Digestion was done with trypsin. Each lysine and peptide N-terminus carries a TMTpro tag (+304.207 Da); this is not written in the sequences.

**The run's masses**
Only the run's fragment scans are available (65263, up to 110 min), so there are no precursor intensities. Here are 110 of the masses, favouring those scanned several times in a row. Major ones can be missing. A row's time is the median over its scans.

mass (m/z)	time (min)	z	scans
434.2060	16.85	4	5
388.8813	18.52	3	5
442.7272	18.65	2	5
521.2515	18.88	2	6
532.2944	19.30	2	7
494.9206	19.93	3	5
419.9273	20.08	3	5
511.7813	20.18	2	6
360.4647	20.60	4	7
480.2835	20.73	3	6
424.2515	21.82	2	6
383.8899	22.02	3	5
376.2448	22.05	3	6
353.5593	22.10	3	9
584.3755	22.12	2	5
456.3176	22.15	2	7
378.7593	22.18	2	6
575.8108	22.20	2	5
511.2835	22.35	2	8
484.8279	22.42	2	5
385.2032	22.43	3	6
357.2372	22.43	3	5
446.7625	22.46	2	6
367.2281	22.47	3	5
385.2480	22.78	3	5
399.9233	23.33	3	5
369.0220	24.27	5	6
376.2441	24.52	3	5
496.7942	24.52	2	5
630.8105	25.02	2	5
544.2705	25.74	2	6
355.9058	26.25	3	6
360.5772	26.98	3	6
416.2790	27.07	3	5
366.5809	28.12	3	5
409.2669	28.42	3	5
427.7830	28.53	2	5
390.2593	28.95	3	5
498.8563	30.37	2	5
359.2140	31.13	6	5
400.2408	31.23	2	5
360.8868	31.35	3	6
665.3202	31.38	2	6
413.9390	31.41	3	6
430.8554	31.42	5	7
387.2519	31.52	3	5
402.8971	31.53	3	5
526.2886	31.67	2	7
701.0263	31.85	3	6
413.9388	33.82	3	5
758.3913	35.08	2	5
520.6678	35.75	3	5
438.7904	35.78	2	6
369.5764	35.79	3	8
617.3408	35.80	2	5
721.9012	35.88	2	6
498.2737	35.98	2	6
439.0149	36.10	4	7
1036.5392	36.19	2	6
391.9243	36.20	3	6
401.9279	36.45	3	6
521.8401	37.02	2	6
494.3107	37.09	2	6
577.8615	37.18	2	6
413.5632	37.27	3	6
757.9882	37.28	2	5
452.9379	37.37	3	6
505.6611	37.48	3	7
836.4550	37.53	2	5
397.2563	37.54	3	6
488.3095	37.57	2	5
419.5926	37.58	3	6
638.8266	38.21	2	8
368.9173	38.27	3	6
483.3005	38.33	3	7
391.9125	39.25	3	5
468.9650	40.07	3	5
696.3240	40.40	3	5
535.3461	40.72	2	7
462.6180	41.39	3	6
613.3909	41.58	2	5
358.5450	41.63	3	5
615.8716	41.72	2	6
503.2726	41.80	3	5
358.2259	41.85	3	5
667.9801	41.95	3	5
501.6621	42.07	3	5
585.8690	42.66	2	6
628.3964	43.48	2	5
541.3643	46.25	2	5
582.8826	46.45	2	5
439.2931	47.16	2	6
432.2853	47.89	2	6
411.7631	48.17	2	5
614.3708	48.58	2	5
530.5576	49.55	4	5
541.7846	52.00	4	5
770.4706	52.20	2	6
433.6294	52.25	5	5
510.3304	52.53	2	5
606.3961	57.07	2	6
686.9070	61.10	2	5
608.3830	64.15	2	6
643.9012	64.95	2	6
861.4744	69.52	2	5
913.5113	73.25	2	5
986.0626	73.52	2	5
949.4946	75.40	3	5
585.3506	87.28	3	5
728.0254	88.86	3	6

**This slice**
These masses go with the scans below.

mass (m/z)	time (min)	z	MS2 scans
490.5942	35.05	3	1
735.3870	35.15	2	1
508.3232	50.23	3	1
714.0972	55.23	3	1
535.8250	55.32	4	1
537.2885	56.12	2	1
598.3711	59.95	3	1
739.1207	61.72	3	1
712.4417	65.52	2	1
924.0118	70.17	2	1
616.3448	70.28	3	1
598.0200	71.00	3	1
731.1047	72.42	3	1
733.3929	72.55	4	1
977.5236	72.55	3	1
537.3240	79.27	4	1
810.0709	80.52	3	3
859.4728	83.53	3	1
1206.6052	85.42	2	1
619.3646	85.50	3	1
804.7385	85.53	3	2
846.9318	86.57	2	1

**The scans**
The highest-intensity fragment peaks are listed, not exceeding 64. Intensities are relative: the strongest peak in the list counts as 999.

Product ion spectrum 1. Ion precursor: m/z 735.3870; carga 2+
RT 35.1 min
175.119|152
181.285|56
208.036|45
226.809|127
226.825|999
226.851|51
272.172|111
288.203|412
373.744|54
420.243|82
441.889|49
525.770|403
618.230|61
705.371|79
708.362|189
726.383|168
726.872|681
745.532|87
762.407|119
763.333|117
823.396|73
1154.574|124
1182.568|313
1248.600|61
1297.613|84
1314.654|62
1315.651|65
Peak labels:
175.119 → y1+ +R
288.203 → y2+ +I
708.362 → y5+ +QYE
823.396 → y6+ +D
525.770 → y8++ +AR
420.243 → b1+ +D
762.407 → b4+ +ARD
1182.568 → b7+ +QYE
1154.574 → a7+
726.383 → p-H2O++
726.872 → p-NH3++
Candidate: DARDQYEIR (good)

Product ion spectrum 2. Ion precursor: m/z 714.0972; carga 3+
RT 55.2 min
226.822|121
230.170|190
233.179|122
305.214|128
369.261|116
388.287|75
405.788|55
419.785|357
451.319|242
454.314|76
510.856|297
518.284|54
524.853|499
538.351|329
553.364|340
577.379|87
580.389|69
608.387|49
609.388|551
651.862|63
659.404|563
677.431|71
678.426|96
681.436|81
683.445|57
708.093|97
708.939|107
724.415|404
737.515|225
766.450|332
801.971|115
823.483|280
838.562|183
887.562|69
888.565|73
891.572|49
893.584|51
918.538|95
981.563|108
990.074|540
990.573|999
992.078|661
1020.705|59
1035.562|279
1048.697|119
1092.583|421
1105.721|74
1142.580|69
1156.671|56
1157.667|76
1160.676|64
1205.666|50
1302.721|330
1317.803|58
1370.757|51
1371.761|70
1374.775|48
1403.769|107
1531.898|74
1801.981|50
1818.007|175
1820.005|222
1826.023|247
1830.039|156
Peak labels:
451.319 → y1+ +K
538.351 → y2+ +S
609.388 → y3+ +A
724.415 → y4+ +D
823.483 → y5+ +V
1035.562 → y7+ +PD
518.284 → y7++
1092.583 → y8+ +G
1205.666 → y9+ +L
1302.721 → y10+ +P
651.862 → y10++
1403.769 → y11+ +T
737.515 → b1+ +K
369.261 → b1++
838.562 → b2+ +T
419.785 → b2++
1048.697 → b4+ +PL
524.853 → b4++
1105.721 → b5+ +G
553.364 → b5++
1317.803 → b7+ +PD
659.404 → b7++
708.939 → b8++ +V
1531.898 → b9+ +D
766.450 → b9++
801.971 → b10++ +A
1020.705 → a4+
708.093 → p-H2O+++
305.214 → whole tag
Candidate: KTPLGPDVDASK (firm)

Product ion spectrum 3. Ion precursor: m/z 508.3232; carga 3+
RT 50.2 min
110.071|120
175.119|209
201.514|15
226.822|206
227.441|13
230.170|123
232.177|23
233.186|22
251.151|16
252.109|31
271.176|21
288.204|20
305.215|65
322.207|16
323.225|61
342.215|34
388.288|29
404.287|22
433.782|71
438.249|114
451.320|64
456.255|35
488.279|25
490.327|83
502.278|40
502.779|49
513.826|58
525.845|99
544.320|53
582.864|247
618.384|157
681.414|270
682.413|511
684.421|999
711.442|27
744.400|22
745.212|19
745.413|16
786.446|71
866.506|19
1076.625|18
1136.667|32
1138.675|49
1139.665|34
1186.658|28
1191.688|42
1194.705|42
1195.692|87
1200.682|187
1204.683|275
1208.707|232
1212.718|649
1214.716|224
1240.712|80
Peak labels:
175.119 → y1+ +R
288.204 → y2+ +I
544.320 → y5+ +ANA
786.446 → y7+ +EL
433.782 → b2++ +KE
490.327 → b3++ +L
525.845 → b4++ +A
582.864 → b5++ +N
618.384 → b6++ +A
271.176 → y2-NH3+
342.215 → y3-NH3+
456.255 → y4-NH3+
305.215 → whole tag
Candidate: KELANAIR (firm)

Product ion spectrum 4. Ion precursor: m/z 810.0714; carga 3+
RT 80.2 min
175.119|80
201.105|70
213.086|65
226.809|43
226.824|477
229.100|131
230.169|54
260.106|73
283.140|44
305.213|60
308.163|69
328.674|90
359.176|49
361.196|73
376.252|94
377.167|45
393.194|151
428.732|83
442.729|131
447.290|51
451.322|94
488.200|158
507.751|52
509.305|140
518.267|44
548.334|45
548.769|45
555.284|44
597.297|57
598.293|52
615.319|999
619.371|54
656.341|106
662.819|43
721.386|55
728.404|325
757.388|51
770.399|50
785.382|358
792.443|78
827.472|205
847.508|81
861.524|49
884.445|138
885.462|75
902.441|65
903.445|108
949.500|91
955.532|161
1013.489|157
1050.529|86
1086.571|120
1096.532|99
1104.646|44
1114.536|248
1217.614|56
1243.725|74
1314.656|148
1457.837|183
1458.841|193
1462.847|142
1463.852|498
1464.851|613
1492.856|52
Peak labels:
175.119 → y1+ +R
518.267 → y6+
615.319 → y7+ +P
308.163 → y7++
728.404 → y8+ +I
827.472 → y9+ +V
955.532 → y10+ +Q
1086.571 → y11+ +M
1217.614 → y12+ +M
1314.656 → y13+ +P
509.305 → b2+ +GF
656.341 → b3+ +M[Oxidation]
785.382 → b4+ +E
884.445 → b5+ +V
1013.489 → b6+ +E
1114.536 → b7+ +T
598.293 → y7-NH3+
721.386 → b4-CH4SO+
1096.532 → b7-H2O+
757.388 → a4+
201.105 → internal-PM-CO
229.100 → internal-PM
260.106 → internal-MQ
283.140 → internal-PGGA
359.176 → internal-MQV
488.200 → internal-PMMQ
305.213 → whole tag
Candidate: GFM[Oxidation]EVETPMMQVIPGGASAR (firm)

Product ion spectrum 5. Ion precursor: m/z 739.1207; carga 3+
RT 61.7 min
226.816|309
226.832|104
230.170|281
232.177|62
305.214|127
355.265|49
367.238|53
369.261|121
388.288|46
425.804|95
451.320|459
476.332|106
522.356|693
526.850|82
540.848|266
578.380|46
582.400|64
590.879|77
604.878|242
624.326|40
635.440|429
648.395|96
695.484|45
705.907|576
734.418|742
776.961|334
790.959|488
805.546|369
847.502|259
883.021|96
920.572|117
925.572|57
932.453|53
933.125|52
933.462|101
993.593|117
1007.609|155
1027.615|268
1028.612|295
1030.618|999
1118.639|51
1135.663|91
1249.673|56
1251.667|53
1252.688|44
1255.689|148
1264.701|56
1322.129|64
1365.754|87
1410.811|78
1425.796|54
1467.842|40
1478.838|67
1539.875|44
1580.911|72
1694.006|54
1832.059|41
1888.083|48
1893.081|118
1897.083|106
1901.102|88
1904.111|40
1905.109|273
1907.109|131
Peak labels:
451.320 → y1+ +K
522.356 → y2+ +A
635.440 → y3+ +L
805.546 → y5+ +GL
920.572 → y6+ +D
1007.609 → y7+ +S
1135.663 → y8+ +Q
1264.701 → y9+ +E
1365.754 → y10+ +T
1478.838 → y11+ +I
369.261 → b1++ +K
425.804 → b2++ +I
476.332 → b3++ +T
540.848 → b4++ +E
604.878 → b5++ +Q
648.395 → b6++ +S
1410.811 → b7+ +D
705.907 → b7++
734.418 → b8++ +G
1580.911 → b9+ +L
790.959 → b9++
1694.006 → b10+ +L
847.502 → b10++
883.021 → b11++ +A
1118.639 → y8-NH3+
305.214 → whole tag
Candidate: KITEQSDGLLAK (firm)

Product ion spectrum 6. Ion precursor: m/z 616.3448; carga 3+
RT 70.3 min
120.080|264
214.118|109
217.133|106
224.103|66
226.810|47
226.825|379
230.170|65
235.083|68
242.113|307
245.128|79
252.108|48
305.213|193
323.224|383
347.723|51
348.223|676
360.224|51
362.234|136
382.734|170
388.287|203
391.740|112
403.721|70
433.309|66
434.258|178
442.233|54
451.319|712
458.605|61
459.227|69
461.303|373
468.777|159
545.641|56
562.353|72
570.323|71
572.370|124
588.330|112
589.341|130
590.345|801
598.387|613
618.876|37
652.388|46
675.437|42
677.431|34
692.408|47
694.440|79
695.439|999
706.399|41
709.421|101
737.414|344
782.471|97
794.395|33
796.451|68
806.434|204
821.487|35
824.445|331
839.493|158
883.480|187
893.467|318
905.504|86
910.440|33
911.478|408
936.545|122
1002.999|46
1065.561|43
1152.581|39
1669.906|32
Peak labels:
451.319 → y1+ +K
598.387 → y2+ +F
695.439 → y3+ +P
348.223 → y3++
782.471 → y4+ +S
391.740 → y4++
839.493 → y5+ +G
936.545 → y6+ +P
468.777 → y6++
362.234 → b1+ +G
461.303 → b2+ +V
590.345 → b3+ +E
737.414 → b4+ +F
824.445 → b5+ +S
911.478 → b6+ +S
1065.561 → b8+ +PG
1152.581 → b9+ +S
677.431 → y3-H2O+
382.734 → y4-H2O++
821.487 → y5-H2O+
806.434 → b5-H2O+
893.467 → b6-H2O+
433.309 → a2+
562.353 → a3+
709.421 → a4+
796.451 → a5+
883.480 → a6+
217.133 → internal-PF-CO
224.103 → internal-SPG-H2O
242.113 → internal-SPG
245.128 → internal-PF
120.080 → imm. F
305.213 → whole tag
Candidate: GVEFSSPGSPFK (firm)

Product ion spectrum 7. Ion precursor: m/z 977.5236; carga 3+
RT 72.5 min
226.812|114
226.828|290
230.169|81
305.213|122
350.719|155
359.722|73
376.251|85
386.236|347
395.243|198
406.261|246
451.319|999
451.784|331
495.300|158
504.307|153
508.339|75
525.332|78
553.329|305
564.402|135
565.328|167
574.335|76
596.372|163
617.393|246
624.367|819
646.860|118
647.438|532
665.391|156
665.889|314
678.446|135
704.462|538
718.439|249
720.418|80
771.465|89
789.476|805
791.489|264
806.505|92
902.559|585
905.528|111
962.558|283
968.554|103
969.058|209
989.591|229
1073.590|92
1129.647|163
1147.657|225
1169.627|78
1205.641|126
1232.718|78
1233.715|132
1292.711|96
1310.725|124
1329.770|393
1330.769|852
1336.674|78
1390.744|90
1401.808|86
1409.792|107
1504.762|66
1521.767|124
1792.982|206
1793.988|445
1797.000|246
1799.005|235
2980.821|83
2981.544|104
Peak labels:
451.319 → y1+ +K
647.438 → y3+ +PV
704.462 → y4+ +G
791.489 → y5+ +S
905.528 → y6+ +N
962.558 → y7+ +G
1205.641 → y9+ +DQ
1336.674 → y10+ +M
1521.767 → y12+ +GQ
376.251 → b1+ +A
504.307 → b2+ +Q
617.393 → b3+ +L
718.439 → b4+ +T
789.476 → b5+ +A
902.559 → b6+ +I
989.591 → b7+ +S
1147.657 → b9+ +GT
1310.725 → b10+ +Y
1409.792 → b11+ +V
1073.590 → y8-NH3+
771.465 → b5-H2O+
1129.647 → b9-H2O+
1292.711 → b10-H2O+
305.213 → whole tag
Candidate: AQLTAISGTYVGQMDQGNSGPVK (firm)
Likely co-fragmented peptide: TFAPPSEIQNLK, 2+, precursor 977.07. Ions: b2+ 553.329, y2+ 564.402, b3+ 624.367, y3+ 678.446, y4+ 806.505, y8+ 1232.718, y9+ 1329.770

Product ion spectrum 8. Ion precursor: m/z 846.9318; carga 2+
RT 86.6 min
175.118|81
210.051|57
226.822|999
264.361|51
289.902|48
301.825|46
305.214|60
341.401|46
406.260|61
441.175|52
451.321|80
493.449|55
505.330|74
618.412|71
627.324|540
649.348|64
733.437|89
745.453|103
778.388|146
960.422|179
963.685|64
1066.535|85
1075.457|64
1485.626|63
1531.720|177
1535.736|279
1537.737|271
Peak labels:
175.118 → y1+ +R
627.324 → y5+
960.422 → y8+ +SMD
1075.457 → y9+ +D
406.260 → b1+ +T
505.330 → b2+ +V
618.412 → b3+ +L
733.437 → b4+ +D
1066.535 → b7+ +SMD
305.214 → whole tag
Candidate: TVLDSMDGFFTR (firm)

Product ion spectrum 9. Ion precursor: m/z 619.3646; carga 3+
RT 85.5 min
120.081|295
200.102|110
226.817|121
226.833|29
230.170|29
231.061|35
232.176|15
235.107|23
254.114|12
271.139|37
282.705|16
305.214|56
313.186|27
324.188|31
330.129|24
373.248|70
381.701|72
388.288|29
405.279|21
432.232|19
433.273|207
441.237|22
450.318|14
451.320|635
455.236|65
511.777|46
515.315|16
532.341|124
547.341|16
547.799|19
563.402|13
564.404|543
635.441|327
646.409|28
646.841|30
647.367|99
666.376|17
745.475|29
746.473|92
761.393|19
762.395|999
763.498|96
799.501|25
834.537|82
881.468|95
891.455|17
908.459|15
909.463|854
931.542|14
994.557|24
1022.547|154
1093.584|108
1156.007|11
Peak labels:
451.320 → y1+ +K
564.404 → y2+ +L
282.705 → y2++
635.441 → y3+ +A
763.498 → y4+ +Q
834.537 → y5+ +A
433.273 → b1+ +Q
532.341 → b2+ +V
647.367 → b3+ +D
762.395 → b4+ +D
909.463 → b5+ +F
1022.547 → b6+ +L
1093.584 → b7+ +A
746.473 → y4-NH3+
515.315 → b2-NH3+
891.455 → b5-H2O+
405.279 → a1+
881.468 → a5+
994.557 → a6+
200.102 → internal-AQ
231.061 → internal-DD
271.139 → internal-AQA
313.186 → internal-LAQ
330.129 → internal-VDD
120.081 → imm. F
305.214 → whole tag
Candidate: QVDDFLAQALK (firm)

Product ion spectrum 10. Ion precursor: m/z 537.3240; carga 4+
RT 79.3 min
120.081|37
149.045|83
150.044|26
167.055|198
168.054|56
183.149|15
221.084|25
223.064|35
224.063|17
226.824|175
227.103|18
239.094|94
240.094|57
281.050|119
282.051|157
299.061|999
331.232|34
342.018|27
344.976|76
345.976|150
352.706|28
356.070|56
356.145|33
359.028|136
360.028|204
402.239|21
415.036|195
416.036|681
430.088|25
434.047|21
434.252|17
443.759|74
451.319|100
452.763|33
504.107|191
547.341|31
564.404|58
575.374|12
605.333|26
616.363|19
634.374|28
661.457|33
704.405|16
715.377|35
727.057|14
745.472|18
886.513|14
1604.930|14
Peak labels:
451.319 → y1+ +K
564.404 → y2+ +L
661.457 → y3+ +P
331.232 → y3++
605.333 → b2+ +YH
704.405 → b3+ +V
352.706 → b3++
402.239 → b4++ +V
452.763 → b5++ +T
886.513 → b5-H2O+
443.759 → b5-H2O++
Candidate: YHVVTLPEELPLK (good)

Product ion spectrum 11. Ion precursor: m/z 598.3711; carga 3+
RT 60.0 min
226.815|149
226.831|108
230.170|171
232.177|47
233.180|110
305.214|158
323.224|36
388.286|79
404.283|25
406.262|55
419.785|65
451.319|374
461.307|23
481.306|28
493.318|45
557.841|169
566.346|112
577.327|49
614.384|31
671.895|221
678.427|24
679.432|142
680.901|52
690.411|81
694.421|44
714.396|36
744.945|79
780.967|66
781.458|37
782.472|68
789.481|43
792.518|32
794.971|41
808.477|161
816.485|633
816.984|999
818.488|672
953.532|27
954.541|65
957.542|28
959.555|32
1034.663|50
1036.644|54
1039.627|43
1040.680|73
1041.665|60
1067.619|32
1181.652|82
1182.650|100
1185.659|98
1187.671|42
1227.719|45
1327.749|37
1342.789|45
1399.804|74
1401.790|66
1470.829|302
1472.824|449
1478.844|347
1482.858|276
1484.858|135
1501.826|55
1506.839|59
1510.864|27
Peak labels:
451.319 → y1+ +K
566.346 → y2+ +D
679.432 → y3+ +L
808.477 → y4+ +E
694.421 → y6++ +KF
406.262 → b1+ +T
419.785 → b2++ +K
493.318 → b3++ +F
557.841 → b4++ +E
614.384 → b5++ +L
1342.789 → b6+ +D
671.895 → b6++
305.214 → whole tag
Candidate: TKFELDK (firm)

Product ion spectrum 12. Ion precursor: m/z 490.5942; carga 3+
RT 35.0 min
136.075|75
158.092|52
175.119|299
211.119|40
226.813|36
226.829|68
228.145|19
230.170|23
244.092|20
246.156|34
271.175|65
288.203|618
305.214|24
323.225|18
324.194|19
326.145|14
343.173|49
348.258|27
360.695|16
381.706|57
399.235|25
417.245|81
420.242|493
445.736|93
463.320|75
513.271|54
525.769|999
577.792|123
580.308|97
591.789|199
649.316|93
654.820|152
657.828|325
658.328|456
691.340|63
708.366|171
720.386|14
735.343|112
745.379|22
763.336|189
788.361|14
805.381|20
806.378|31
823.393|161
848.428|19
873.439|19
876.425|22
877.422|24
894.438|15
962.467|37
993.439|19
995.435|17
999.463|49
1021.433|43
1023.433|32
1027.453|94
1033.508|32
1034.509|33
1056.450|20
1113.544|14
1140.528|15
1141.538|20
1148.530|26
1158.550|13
Same neutral mass as scan 1, at another charge and at about the same time. The peaks in common include that scan's b1+, y1+, y2+, y5+, y6+ and y8++.
Peak labels:
175.119 → y1+ +R
288.203 → y2+ +I
417.245 → y3+ +E
580.308 → y4+ +Y
708.366 → y5+ +Q
823.393 → y6+ +D
525.769 → y8++ +AR
420.242 → b1+ +D
324.194 → b3++ +AR
381.706 → b4++ +D
445.736 → b5++ +Q
591.789 → b7++ +YE
158.092 → y1-NH3+
271.175 → y2-NH3+
399.235 → y3-H2O+
691.340 → y5-NH3+
805.381 → y6-H2O+
962.467 → y7-NH3+
1033.508 → y8-NH3+
745.379 → b4-NH3+
873.439 → b5-NH3+
228.145 → internal-AR
244.092 → internal-DQ
343.173 → internal-ARD
136.075 → imm. Y
305.214 → whole tag
1034.509 → y8-NH3+ isotope
Candidate: DARDQYEIR (firm)

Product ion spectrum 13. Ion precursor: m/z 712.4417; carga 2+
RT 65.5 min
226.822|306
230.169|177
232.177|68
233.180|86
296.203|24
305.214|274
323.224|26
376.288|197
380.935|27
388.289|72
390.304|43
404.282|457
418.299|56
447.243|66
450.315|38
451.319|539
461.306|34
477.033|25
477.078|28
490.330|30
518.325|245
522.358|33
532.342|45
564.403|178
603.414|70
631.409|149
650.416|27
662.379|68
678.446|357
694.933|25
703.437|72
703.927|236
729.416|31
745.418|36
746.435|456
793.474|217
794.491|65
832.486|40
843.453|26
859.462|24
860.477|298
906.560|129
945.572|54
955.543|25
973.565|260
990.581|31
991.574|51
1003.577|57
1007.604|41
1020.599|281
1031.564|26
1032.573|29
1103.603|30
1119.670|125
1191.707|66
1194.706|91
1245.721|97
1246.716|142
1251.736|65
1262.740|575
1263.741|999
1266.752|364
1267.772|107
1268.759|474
Peak labels:
451.319 → y1+ +K
564.403 → y2+ +L
678.446 → y3+ +N
793.474 → y4+ +D
906.560 → y5+ +L
1020.599 → y6+ +N
404.282 → b1+ +V
518.325 → b2+ +N
631.409 → b3+ +L
746.435 → b4+ +D
860.477 → b5+ +N
973.565 → b6+ +L
1003.577 → y6-NH3+
729.416 → b4-NH3+
843.453 → b5-NH3+
376.288 → a1+
490.330 → a2+
603.414 → a3+
832.486 → a5+
945.572 → a6+
703.437 → p-H2O++
703.927 → p-NH3++
305.214 → whole tag
Candidate: VNLDNLK (firm)

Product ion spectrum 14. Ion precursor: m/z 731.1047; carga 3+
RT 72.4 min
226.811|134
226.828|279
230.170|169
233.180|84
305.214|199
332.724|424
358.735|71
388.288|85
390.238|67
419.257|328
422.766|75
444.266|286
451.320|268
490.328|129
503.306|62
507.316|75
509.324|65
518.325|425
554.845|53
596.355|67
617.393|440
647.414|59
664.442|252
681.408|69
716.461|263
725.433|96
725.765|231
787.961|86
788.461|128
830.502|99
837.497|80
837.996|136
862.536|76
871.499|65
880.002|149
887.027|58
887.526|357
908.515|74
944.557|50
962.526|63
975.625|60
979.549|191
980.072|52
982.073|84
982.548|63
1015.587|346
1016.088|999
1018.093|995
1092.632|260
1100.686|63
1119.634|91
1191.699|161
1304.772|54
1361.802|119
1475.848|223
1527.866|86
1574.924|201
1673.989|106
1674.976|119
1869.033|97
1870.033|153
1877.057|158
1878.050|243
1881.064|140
Peak labels:
451.320 → y1+ +K
664.442 → y3+ +GR
332.724 → y3++
390.238 → y4++ +D
908.515 → y5+ +E
979.549 → y6+ +A
1092.632 → y7+ +L
1191.699 → y8+ +V
596.355 → y8++
1304.772 → y9+ +L
1361.802 → y10+ +G
681.408 → y10++
1475.848 → y11+ +N
1574.924 → y12+ +V
787.961 → y12++
1673.989 → y13+ +V
837.497 → y13++
887.027 → y14++ +V
419.257 → b1+ +N
518.325 → b2+ +V
617.393 → b3+ +V
716.461 → b4+ +V
830.502 → b5+ +N
887.526 → b6+ +G
1527.866 → b12+
647.414 → y3-NH3+
962.526 → y6-NH3+
490.328 → a2+
725.433 → p-NH3+++
305.214 → whole tag
725.765 → p-NH3+++ isotope
788.461 → y12++ isotope
837.996 → y13++ isotope
Candidate: NVVVNGLVLAEDGRK (firm)

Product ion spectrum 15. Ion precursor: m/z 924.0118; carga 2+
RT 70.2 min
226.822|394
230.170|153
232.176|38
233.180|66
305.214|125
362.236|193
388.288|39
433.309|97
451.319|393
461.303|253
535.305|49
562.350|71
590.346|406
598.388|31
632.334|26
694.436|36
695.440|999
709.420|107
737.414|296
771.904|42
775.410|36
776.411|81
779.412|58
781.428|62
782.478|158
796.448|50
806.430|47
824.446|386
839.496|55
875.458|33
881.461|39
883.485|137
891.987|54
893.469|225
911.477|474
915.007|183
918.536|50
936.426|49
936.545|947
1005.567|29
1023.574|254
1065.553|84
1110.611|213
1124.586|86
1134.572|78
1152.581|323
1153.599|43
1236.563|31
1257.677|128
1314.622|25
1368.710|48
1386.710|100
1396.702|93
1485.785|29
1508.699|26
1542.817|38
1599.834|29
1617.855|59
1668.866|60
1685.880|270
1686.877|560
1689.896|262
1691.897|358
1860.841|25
The same neutral mass as scan 6, in a different charge state and at about the same time. The peaks in common include scan 6's b8+, b9+, y1+, y2+, y3+, y4+, y5+ and y6+.
Peak labels:
451.319 → y1+ +K
598.388 → y2+ +F
695.440 → y3+ +P
782.478 → y4+ +S
839.496 → y5+ +G
936.545 → y6+ +P
1023.574 → y7+ +S
1110.611 → y8+ +S
1257.677 → y9+ +F
1386.710 → y10+ +E
1485.785 → y11+ +V
362.236 → b1+ +G
461.303 → b2+ +V
590.346 → b3+ +E
737.414 → b4+ +F
824.446 → b5+ +S
911.477 → b6+ +S
1065.553 → b8+ +PG
1152.581 → b9+ +S
1396.702 → b11+ +PF
918.536 → y6-H2O+
1005.567 → y7-H2O+
1368.710 → y10-H2O+
806.430 → b5-H2O+
893.469 → b6-H2O+
1134.572 → b9-H2O+
433.309 → a2+
562.350 → a3+
709.420 → a4+
796.448 → a5+
883.485 → a6+
1124.586 → a9+
915.007 → p-H2O++
305.214 → whole tag
Candidate: GVEFSSPGSPFK (firm)

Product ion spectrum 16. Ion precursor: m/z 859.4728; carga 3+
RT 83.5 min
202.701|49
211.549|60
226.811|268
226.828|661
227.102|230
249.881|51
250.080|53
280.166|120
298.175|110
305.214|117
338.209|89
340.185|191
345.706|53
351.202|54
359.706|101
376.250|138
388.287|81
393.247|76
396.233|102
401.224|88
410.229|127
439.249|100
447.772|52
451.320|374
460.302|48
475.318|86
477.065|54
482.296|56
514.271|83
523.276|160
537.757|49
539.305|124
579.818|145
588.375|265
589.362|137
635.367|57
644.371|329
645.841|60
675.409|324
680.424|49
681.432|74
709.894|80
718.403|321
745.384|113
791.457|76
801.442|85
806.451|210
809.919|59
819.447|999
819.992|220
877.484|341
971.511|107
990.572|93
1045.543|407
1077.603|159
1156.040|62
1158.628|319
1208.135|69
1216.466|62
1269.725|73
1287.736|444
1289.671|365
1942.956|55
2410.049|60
Peak labels:
451.320 → y1+ +K
588.375 → y2+ +H
675.409 → y3+ +S
338.209 → y3++
806.451 → y4+ +M
877.484 → y5+ +A
439.249 → y5++
990.572 → y6+ +I
1077.603 → y7+ +S
539.305 → y7++
1287.736 → y9+ +PL
644.371 → y9++
709.894 → y10++ +M
376.250 → b1+ +A
475.318 → b2+ +V
589.362 → b3+ +N
718.403 → b4+ +E
819.447 → b5+ +T
1045.543 → b7+ +PE
1158.628 → b8+ +L
1289.671 → b9+ +M
1269.725 → y9-H2O+
635.367 → y9-H2O++
801.442 → b5-H2O+
791.457 → a5+
227.102 → internal-PE
280.166 → internal-PLS-H2O
298.175 → internal-PLS
340.185 → internal-PEL
482.296 → internal-PLSIA
305.214 → whole tag
Candidate: AVNETPELMPLSIAMSHK (firm)

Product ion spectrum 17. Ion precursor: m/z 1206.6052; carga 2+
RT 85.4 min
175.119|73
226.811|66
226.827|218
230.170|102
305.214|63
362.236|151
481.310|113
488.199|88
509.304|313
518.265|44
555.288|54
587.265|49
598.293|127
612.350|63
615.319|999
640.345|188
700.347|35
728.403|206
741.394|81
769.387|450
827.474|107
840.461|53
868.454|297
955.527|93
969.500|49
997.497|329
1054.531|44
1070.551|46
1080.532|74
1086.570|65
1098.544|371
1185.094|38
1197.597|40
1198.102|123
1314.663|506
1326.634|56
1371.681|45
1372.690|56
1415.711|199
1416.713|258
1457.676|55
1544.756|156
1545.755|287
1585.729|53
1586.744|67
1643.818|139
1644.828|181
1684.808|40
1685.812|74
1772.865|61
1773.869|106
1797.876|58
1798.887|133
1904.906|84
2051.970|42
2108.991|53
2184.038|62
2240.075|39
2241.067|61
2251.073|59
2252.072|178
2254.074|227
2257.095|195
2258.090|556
Compared with scan 4, this peptide measures about 16.00 Da lighter. The peaks in common include scan 4's y1+, y6+, y7+, y8+, y9+, y10+, y11+ and y13+. Shifted by that mass: scan 4's b3+ to 640.345, b4+ to 769.387, b5+ to 868.454, b6+ to 997.497, b7+ to 1098.544.
Peak labels:
175.119 → y1+ +R
518.265 → y6+
615.319 → y7+ +P
728.403 → y8+ +I
827.474 → y9+ +V
955.527 → y10+ +Q
1086.570 → y11+ +M
1314.663 → y13+ +PM
1415.711 → y14+ +T
1544.756 → y15+ +E
1643.818 → y16+ +V
1772.865 → y17+ +E
362.236 → b1+ +G
509.304 → b2+ +F
640.345 → b3+ +M
769.387 → b4+ +E
868.454 → b5+ +V
997.497 → b6+ +E
1098.544 → b7+ +T
1326.634 → b9+ +PM
1457.676 → b10+ +M
1585.729 → b11+ +Q
1684.808 → b12+ +V
1797.876 → b13+ +I
598.293 → y7-NH3+
1080.532 → b7-H2O+
481.310 → a2+
612.350 → a3+
741.394 → a4+
840.461 → a5+
969.500 → a6+
1070.551 → a7+
1197.597 → p-H2O++
488.199 → internal-PMMQ
587.265 → internal-PMMQV
700.347 → internal-PMMQVI
305.214 → whole tag
1416.713 → y14+ isotope
1545.755 → y15+ isotope
1586.744 → b11+ isotope
1644.828 → y16+ isotope
1685.812 → b12+ isotope
1773.869 → y17+ isotope
Candidate: GFMEVETPMMQVIPGGASAR (firm)

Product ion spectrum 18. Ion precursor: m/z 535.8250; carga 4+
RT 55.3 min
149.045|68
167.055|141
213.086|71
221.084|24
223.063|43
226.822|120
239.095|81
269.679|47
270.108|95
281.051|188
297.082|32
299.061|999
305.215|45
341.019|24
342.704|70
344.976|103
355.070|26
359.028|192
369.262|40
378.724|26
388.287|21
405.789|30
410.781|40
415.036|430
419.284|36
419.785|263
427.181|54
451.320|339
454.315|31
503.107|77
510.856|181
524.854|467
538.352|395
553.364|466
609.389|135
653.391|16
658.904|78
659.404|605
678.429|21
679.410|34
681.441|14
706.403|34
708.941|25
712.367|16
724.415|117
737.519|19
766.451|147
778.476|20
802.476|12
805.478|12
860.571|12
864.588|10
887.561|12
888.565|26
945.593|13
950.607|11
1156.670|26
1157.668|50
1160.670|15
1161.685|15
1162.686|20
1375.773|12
The same neutral mass as scan 2, in a different charge state and at about the same time. Shared peaks include that scan's b5++, b7++, b8++, b9++, y1+, y2+, y3+ and y4+.
Peak labels:
451.320 → y1+ +K
538.352 → y2+ +S
269.679 → y2++
609.389 → y3+ +A
724.415 → y4+ +D
737.519 → b1+ +K
369.262 → b1++
419.785 → b2++ +T
524.854 → b4++ +PL
553.364 → b5++ +G
659.404 → b7++ +PD
708.941 → b8++ +V
766.451 → b9++ +D
706.403 → y4-H2O+
805.478 → y5-H2O+
410.781 → b2-H2O++
213.086 → internal-PD
270.108 → internal-GPD
427.181 → internal-PDVD
305.215 → whole tag
Candidate: KTPLGPDVDASK (firm)

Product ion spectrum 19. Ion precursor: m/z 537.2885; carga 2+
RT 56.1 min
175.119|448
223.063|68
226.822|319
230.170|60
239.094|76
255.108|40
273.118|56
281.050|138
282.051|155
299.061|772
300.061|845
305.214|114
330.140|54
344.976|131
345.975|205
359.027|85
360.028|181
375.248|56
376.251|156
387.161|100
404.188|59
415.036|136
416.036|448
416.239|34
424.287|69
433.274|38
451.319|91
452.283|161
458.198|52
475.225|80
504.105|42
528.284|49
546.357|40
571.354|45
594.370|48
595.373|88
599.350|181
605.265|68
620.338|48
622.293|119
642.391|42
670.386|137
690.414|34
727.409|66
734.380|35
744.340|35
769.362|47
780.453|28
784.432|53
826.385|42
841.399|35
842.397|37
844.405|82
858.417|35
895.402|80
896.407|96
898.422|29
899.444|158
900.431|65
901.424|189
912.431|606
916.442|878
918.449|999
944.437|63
Peak labels:
175.119 → y1+ +R
404.188 → y4+ +GGD
475.225 → y5+ +A
622.293 → y6+ +F
452.283 → b1+ +F
599.350 → b2+ +F
670.386 → b3+ +A
727.409 → b4+ +G
784.432 → b5+ +G
273.118 → y2-NH3+
330.140 → y3-NH3+
387.161 → y4-NH3+
458.198 → y5-NH3+
605.265 → y6-NH3+
424.287 → a1+
571.354 → a2+
642.391 → a3+
528.284 → p-H2O++
305.214 → whole tag
Candidate: FFAGGDR (firm)

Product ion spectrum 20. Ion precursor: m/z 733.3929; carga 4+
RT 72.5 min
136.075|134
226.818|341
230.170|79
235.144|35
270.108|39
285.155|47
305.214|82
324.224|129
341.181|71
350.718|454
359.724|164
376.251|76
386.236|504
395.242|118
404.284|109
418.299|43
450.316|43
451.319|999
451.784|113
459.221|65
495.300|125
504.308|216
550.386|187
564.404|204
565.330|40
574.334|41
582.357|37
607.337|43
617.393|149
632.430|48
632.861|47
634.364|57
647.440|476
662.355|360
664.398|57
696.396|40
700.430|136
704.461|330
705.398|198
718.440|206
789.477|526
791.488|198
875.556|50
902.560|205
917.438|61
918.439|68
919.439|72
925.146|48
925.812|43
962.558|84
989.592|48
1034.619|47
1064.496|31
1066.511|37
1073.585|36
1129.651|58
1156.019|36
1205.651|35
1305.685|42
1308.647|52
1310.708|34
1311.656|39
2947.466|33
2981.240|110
The same neutral mass as scan 7, at another charge and at about the same time. The peaks in common include scan 7's b6+, b7+, y1+, y3+, y4+, y5+, y7+ and y9+.
Peak labels:
451.319 → y1+ +K
550.386 → y2+ +V
647.440 → y3+ +P
324.224 → y3++
704.461 → y4+ +G
791.488 → y5+ +S
962.558 → y7+ +GN
1205.651 → y9+ +DQ
376.251 → b1+ +A
504.308 → b2+ +Q
617.393 → b3+ +L
718.440 → b4+ +T
789.477 → b5+ +A
902.560 → b6+ +I
989.592 → b7+ +S
1073.585 → y8-NH3+
700.430 → b4-H2O+
1129.651 → b9-H2O+
285.155 → internal-VGQ
341.181 → internal-SGPV
136.075 → imm. Y
305.214 → whole tag
Candidate: AQLTAISGTYVGQMDQGNSGPVK (firm)
Likely co-fragmented peptide: NTSYM[Oxidation]FVTGPDVIK, 3+, precursor 732.73. Ions: y2+ 564.404, b3+ 607.337, y5+ 875.556, b5+ 917.438, b6+ 1064.496

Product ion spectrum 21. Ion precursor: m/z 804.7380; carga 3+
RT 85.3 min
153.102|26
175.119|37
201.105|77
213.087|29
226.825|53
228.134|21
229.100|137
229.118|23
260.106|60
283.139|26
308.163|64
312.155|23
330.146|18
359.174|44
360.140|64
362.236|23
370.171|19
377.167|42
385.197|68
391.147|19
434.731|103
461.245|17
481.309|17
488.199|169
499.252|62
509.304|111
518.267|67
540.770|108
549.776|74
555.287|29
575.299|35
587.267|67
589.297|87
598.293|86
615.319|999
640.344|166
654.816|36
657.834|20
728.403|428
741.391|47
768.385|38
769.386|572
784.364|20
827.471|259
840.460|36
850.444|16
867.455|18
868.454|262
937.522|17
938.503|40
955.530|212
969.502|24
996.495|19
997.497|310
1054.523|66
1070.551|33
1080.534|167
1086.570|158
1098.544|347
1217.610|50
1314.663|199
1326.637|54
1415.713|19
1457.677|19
Same neutral mass as scan 17, at another charge and at about the same time. Recurring here: scan 17's y6+, y7+, y8+, y9+, y10+, y11+, y13+ and y14+.
Peak labels:
175.119 → y1+ +R
461.245 → y5+
518.267 → y6+ +G
615.319 → y7+ +P
308.163 → y7++
728.403 → y8+ +I
827.471 → y9+ +V
955.530 → y10+ +Q
1086.570 → y11+ +M
1217.610 → y12+ +M
1314.663 → y13+ +P
657.834 → y13++
1415.713 → y14+ +T
362.236 → b1+ +G
509.304 → b2+ +F
640.344 → b3+ +M
769.386 → b4+ +E
868.454 → b5+ +V
997.497 → b6+ +E
1098.544 → b7+ +T
1326.637 → b9+ +PM
1457.677 → b10+ +M
598.293 → y7-NH3+
937.522 → y10-H2O+
938.503 → y10-NH3+
850.444 → b5-H2O+
1080.534 → b7-H2O+
481.309 → a2+
741.391 → a4+
840.460 → a5+
969.502 → a6+
1070.551 → a7+
201.105 → internal-PM-CO
228.134 → internal-QV
229.100 → internal-PM
229.118 → internal-EV
260.106 → internal-MQ
283.139 → internal-PGGA
330.146 → internal-TPM
359.174 → internal-MQV
360.140 → internal-PMM
370.171 → internal-PGGAS
391.147 → internal-MMQ
488.199 → internal-PMMQ
587.267 → internal-PMMQV
Candidate: GFMEVETPMMQVIPGGASAR (firm)

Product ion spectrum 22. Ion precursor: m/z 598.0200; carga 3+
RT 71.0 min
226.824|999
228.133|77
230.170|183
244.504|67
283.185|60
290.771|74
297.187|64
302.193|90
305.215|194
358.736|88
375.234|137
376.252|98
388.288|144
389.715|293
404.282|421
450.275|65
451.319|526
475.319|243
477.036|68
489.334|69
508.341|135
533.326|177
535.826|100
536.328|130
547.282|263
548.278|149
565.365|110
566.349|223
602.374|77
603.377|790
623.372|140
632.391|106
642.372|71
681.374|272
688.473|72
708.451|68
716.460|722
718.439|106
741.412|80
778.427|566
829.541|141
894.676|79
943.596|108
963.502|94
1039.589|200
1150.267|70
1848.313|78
Peak labels:
451.319 → y1+ +K
566.349 → y2+ +D
681.374 → y3+ +D
778.427 → y4+ +P
389.715 → y4++
963.502 → y6+ +NA
404.282 → b1+ +V
475.319 → b2+ +A
603.377 → b3+ +Q
716.460 → b4+ +L
829.541 → b5+ +L
943.596 → b6+ +N
228.133 → internal-LN
305.215 → whole tag
Candidate: VAQLLNAPDDK (firm)

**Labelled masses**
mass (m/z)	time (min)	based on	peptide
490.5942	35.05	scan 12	DARDQYEIR
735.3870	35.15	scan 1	DARDQYEIR
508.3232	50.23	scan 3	KELANAIR
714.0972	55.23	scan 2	KTPLGPDVDASK
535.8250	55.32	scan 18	KTPLGPDVDASK
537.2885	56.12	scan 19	FFAGGDR
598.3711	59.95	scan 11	TKFELDK
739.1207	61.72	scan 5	KITEQSDGLLAK
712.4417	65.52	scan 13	VNLDNLK
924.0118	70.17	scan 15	GVEFSSPGSPFK
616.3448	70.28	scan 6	GVEFSSPGSPFK
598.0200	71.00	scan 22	VAQLLNAPDDK
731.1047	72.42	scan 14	NVVVNGLVLAEDGRK
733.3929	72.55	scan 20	AQLTAISGTYVGQMDQGNSGPVK
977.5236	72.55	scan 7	AQLTAISGTYVGQMDQGNSGPVK
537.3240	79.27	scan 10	YHVVTLPEELPLK
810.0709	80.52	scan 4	GFM[Oxidation]EVETPMMQVIPGGASAR
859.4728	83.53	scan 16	AVNETPELMPLSIAMSHK
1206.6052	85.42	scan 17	GFMEVETPMMQVIPGGASAR
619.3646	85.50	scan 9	QVDDFLAQALK
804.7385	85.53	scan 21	GFMEVETPMMQVIPGGASAR
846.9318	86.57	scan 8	TVLDSMDGFFTR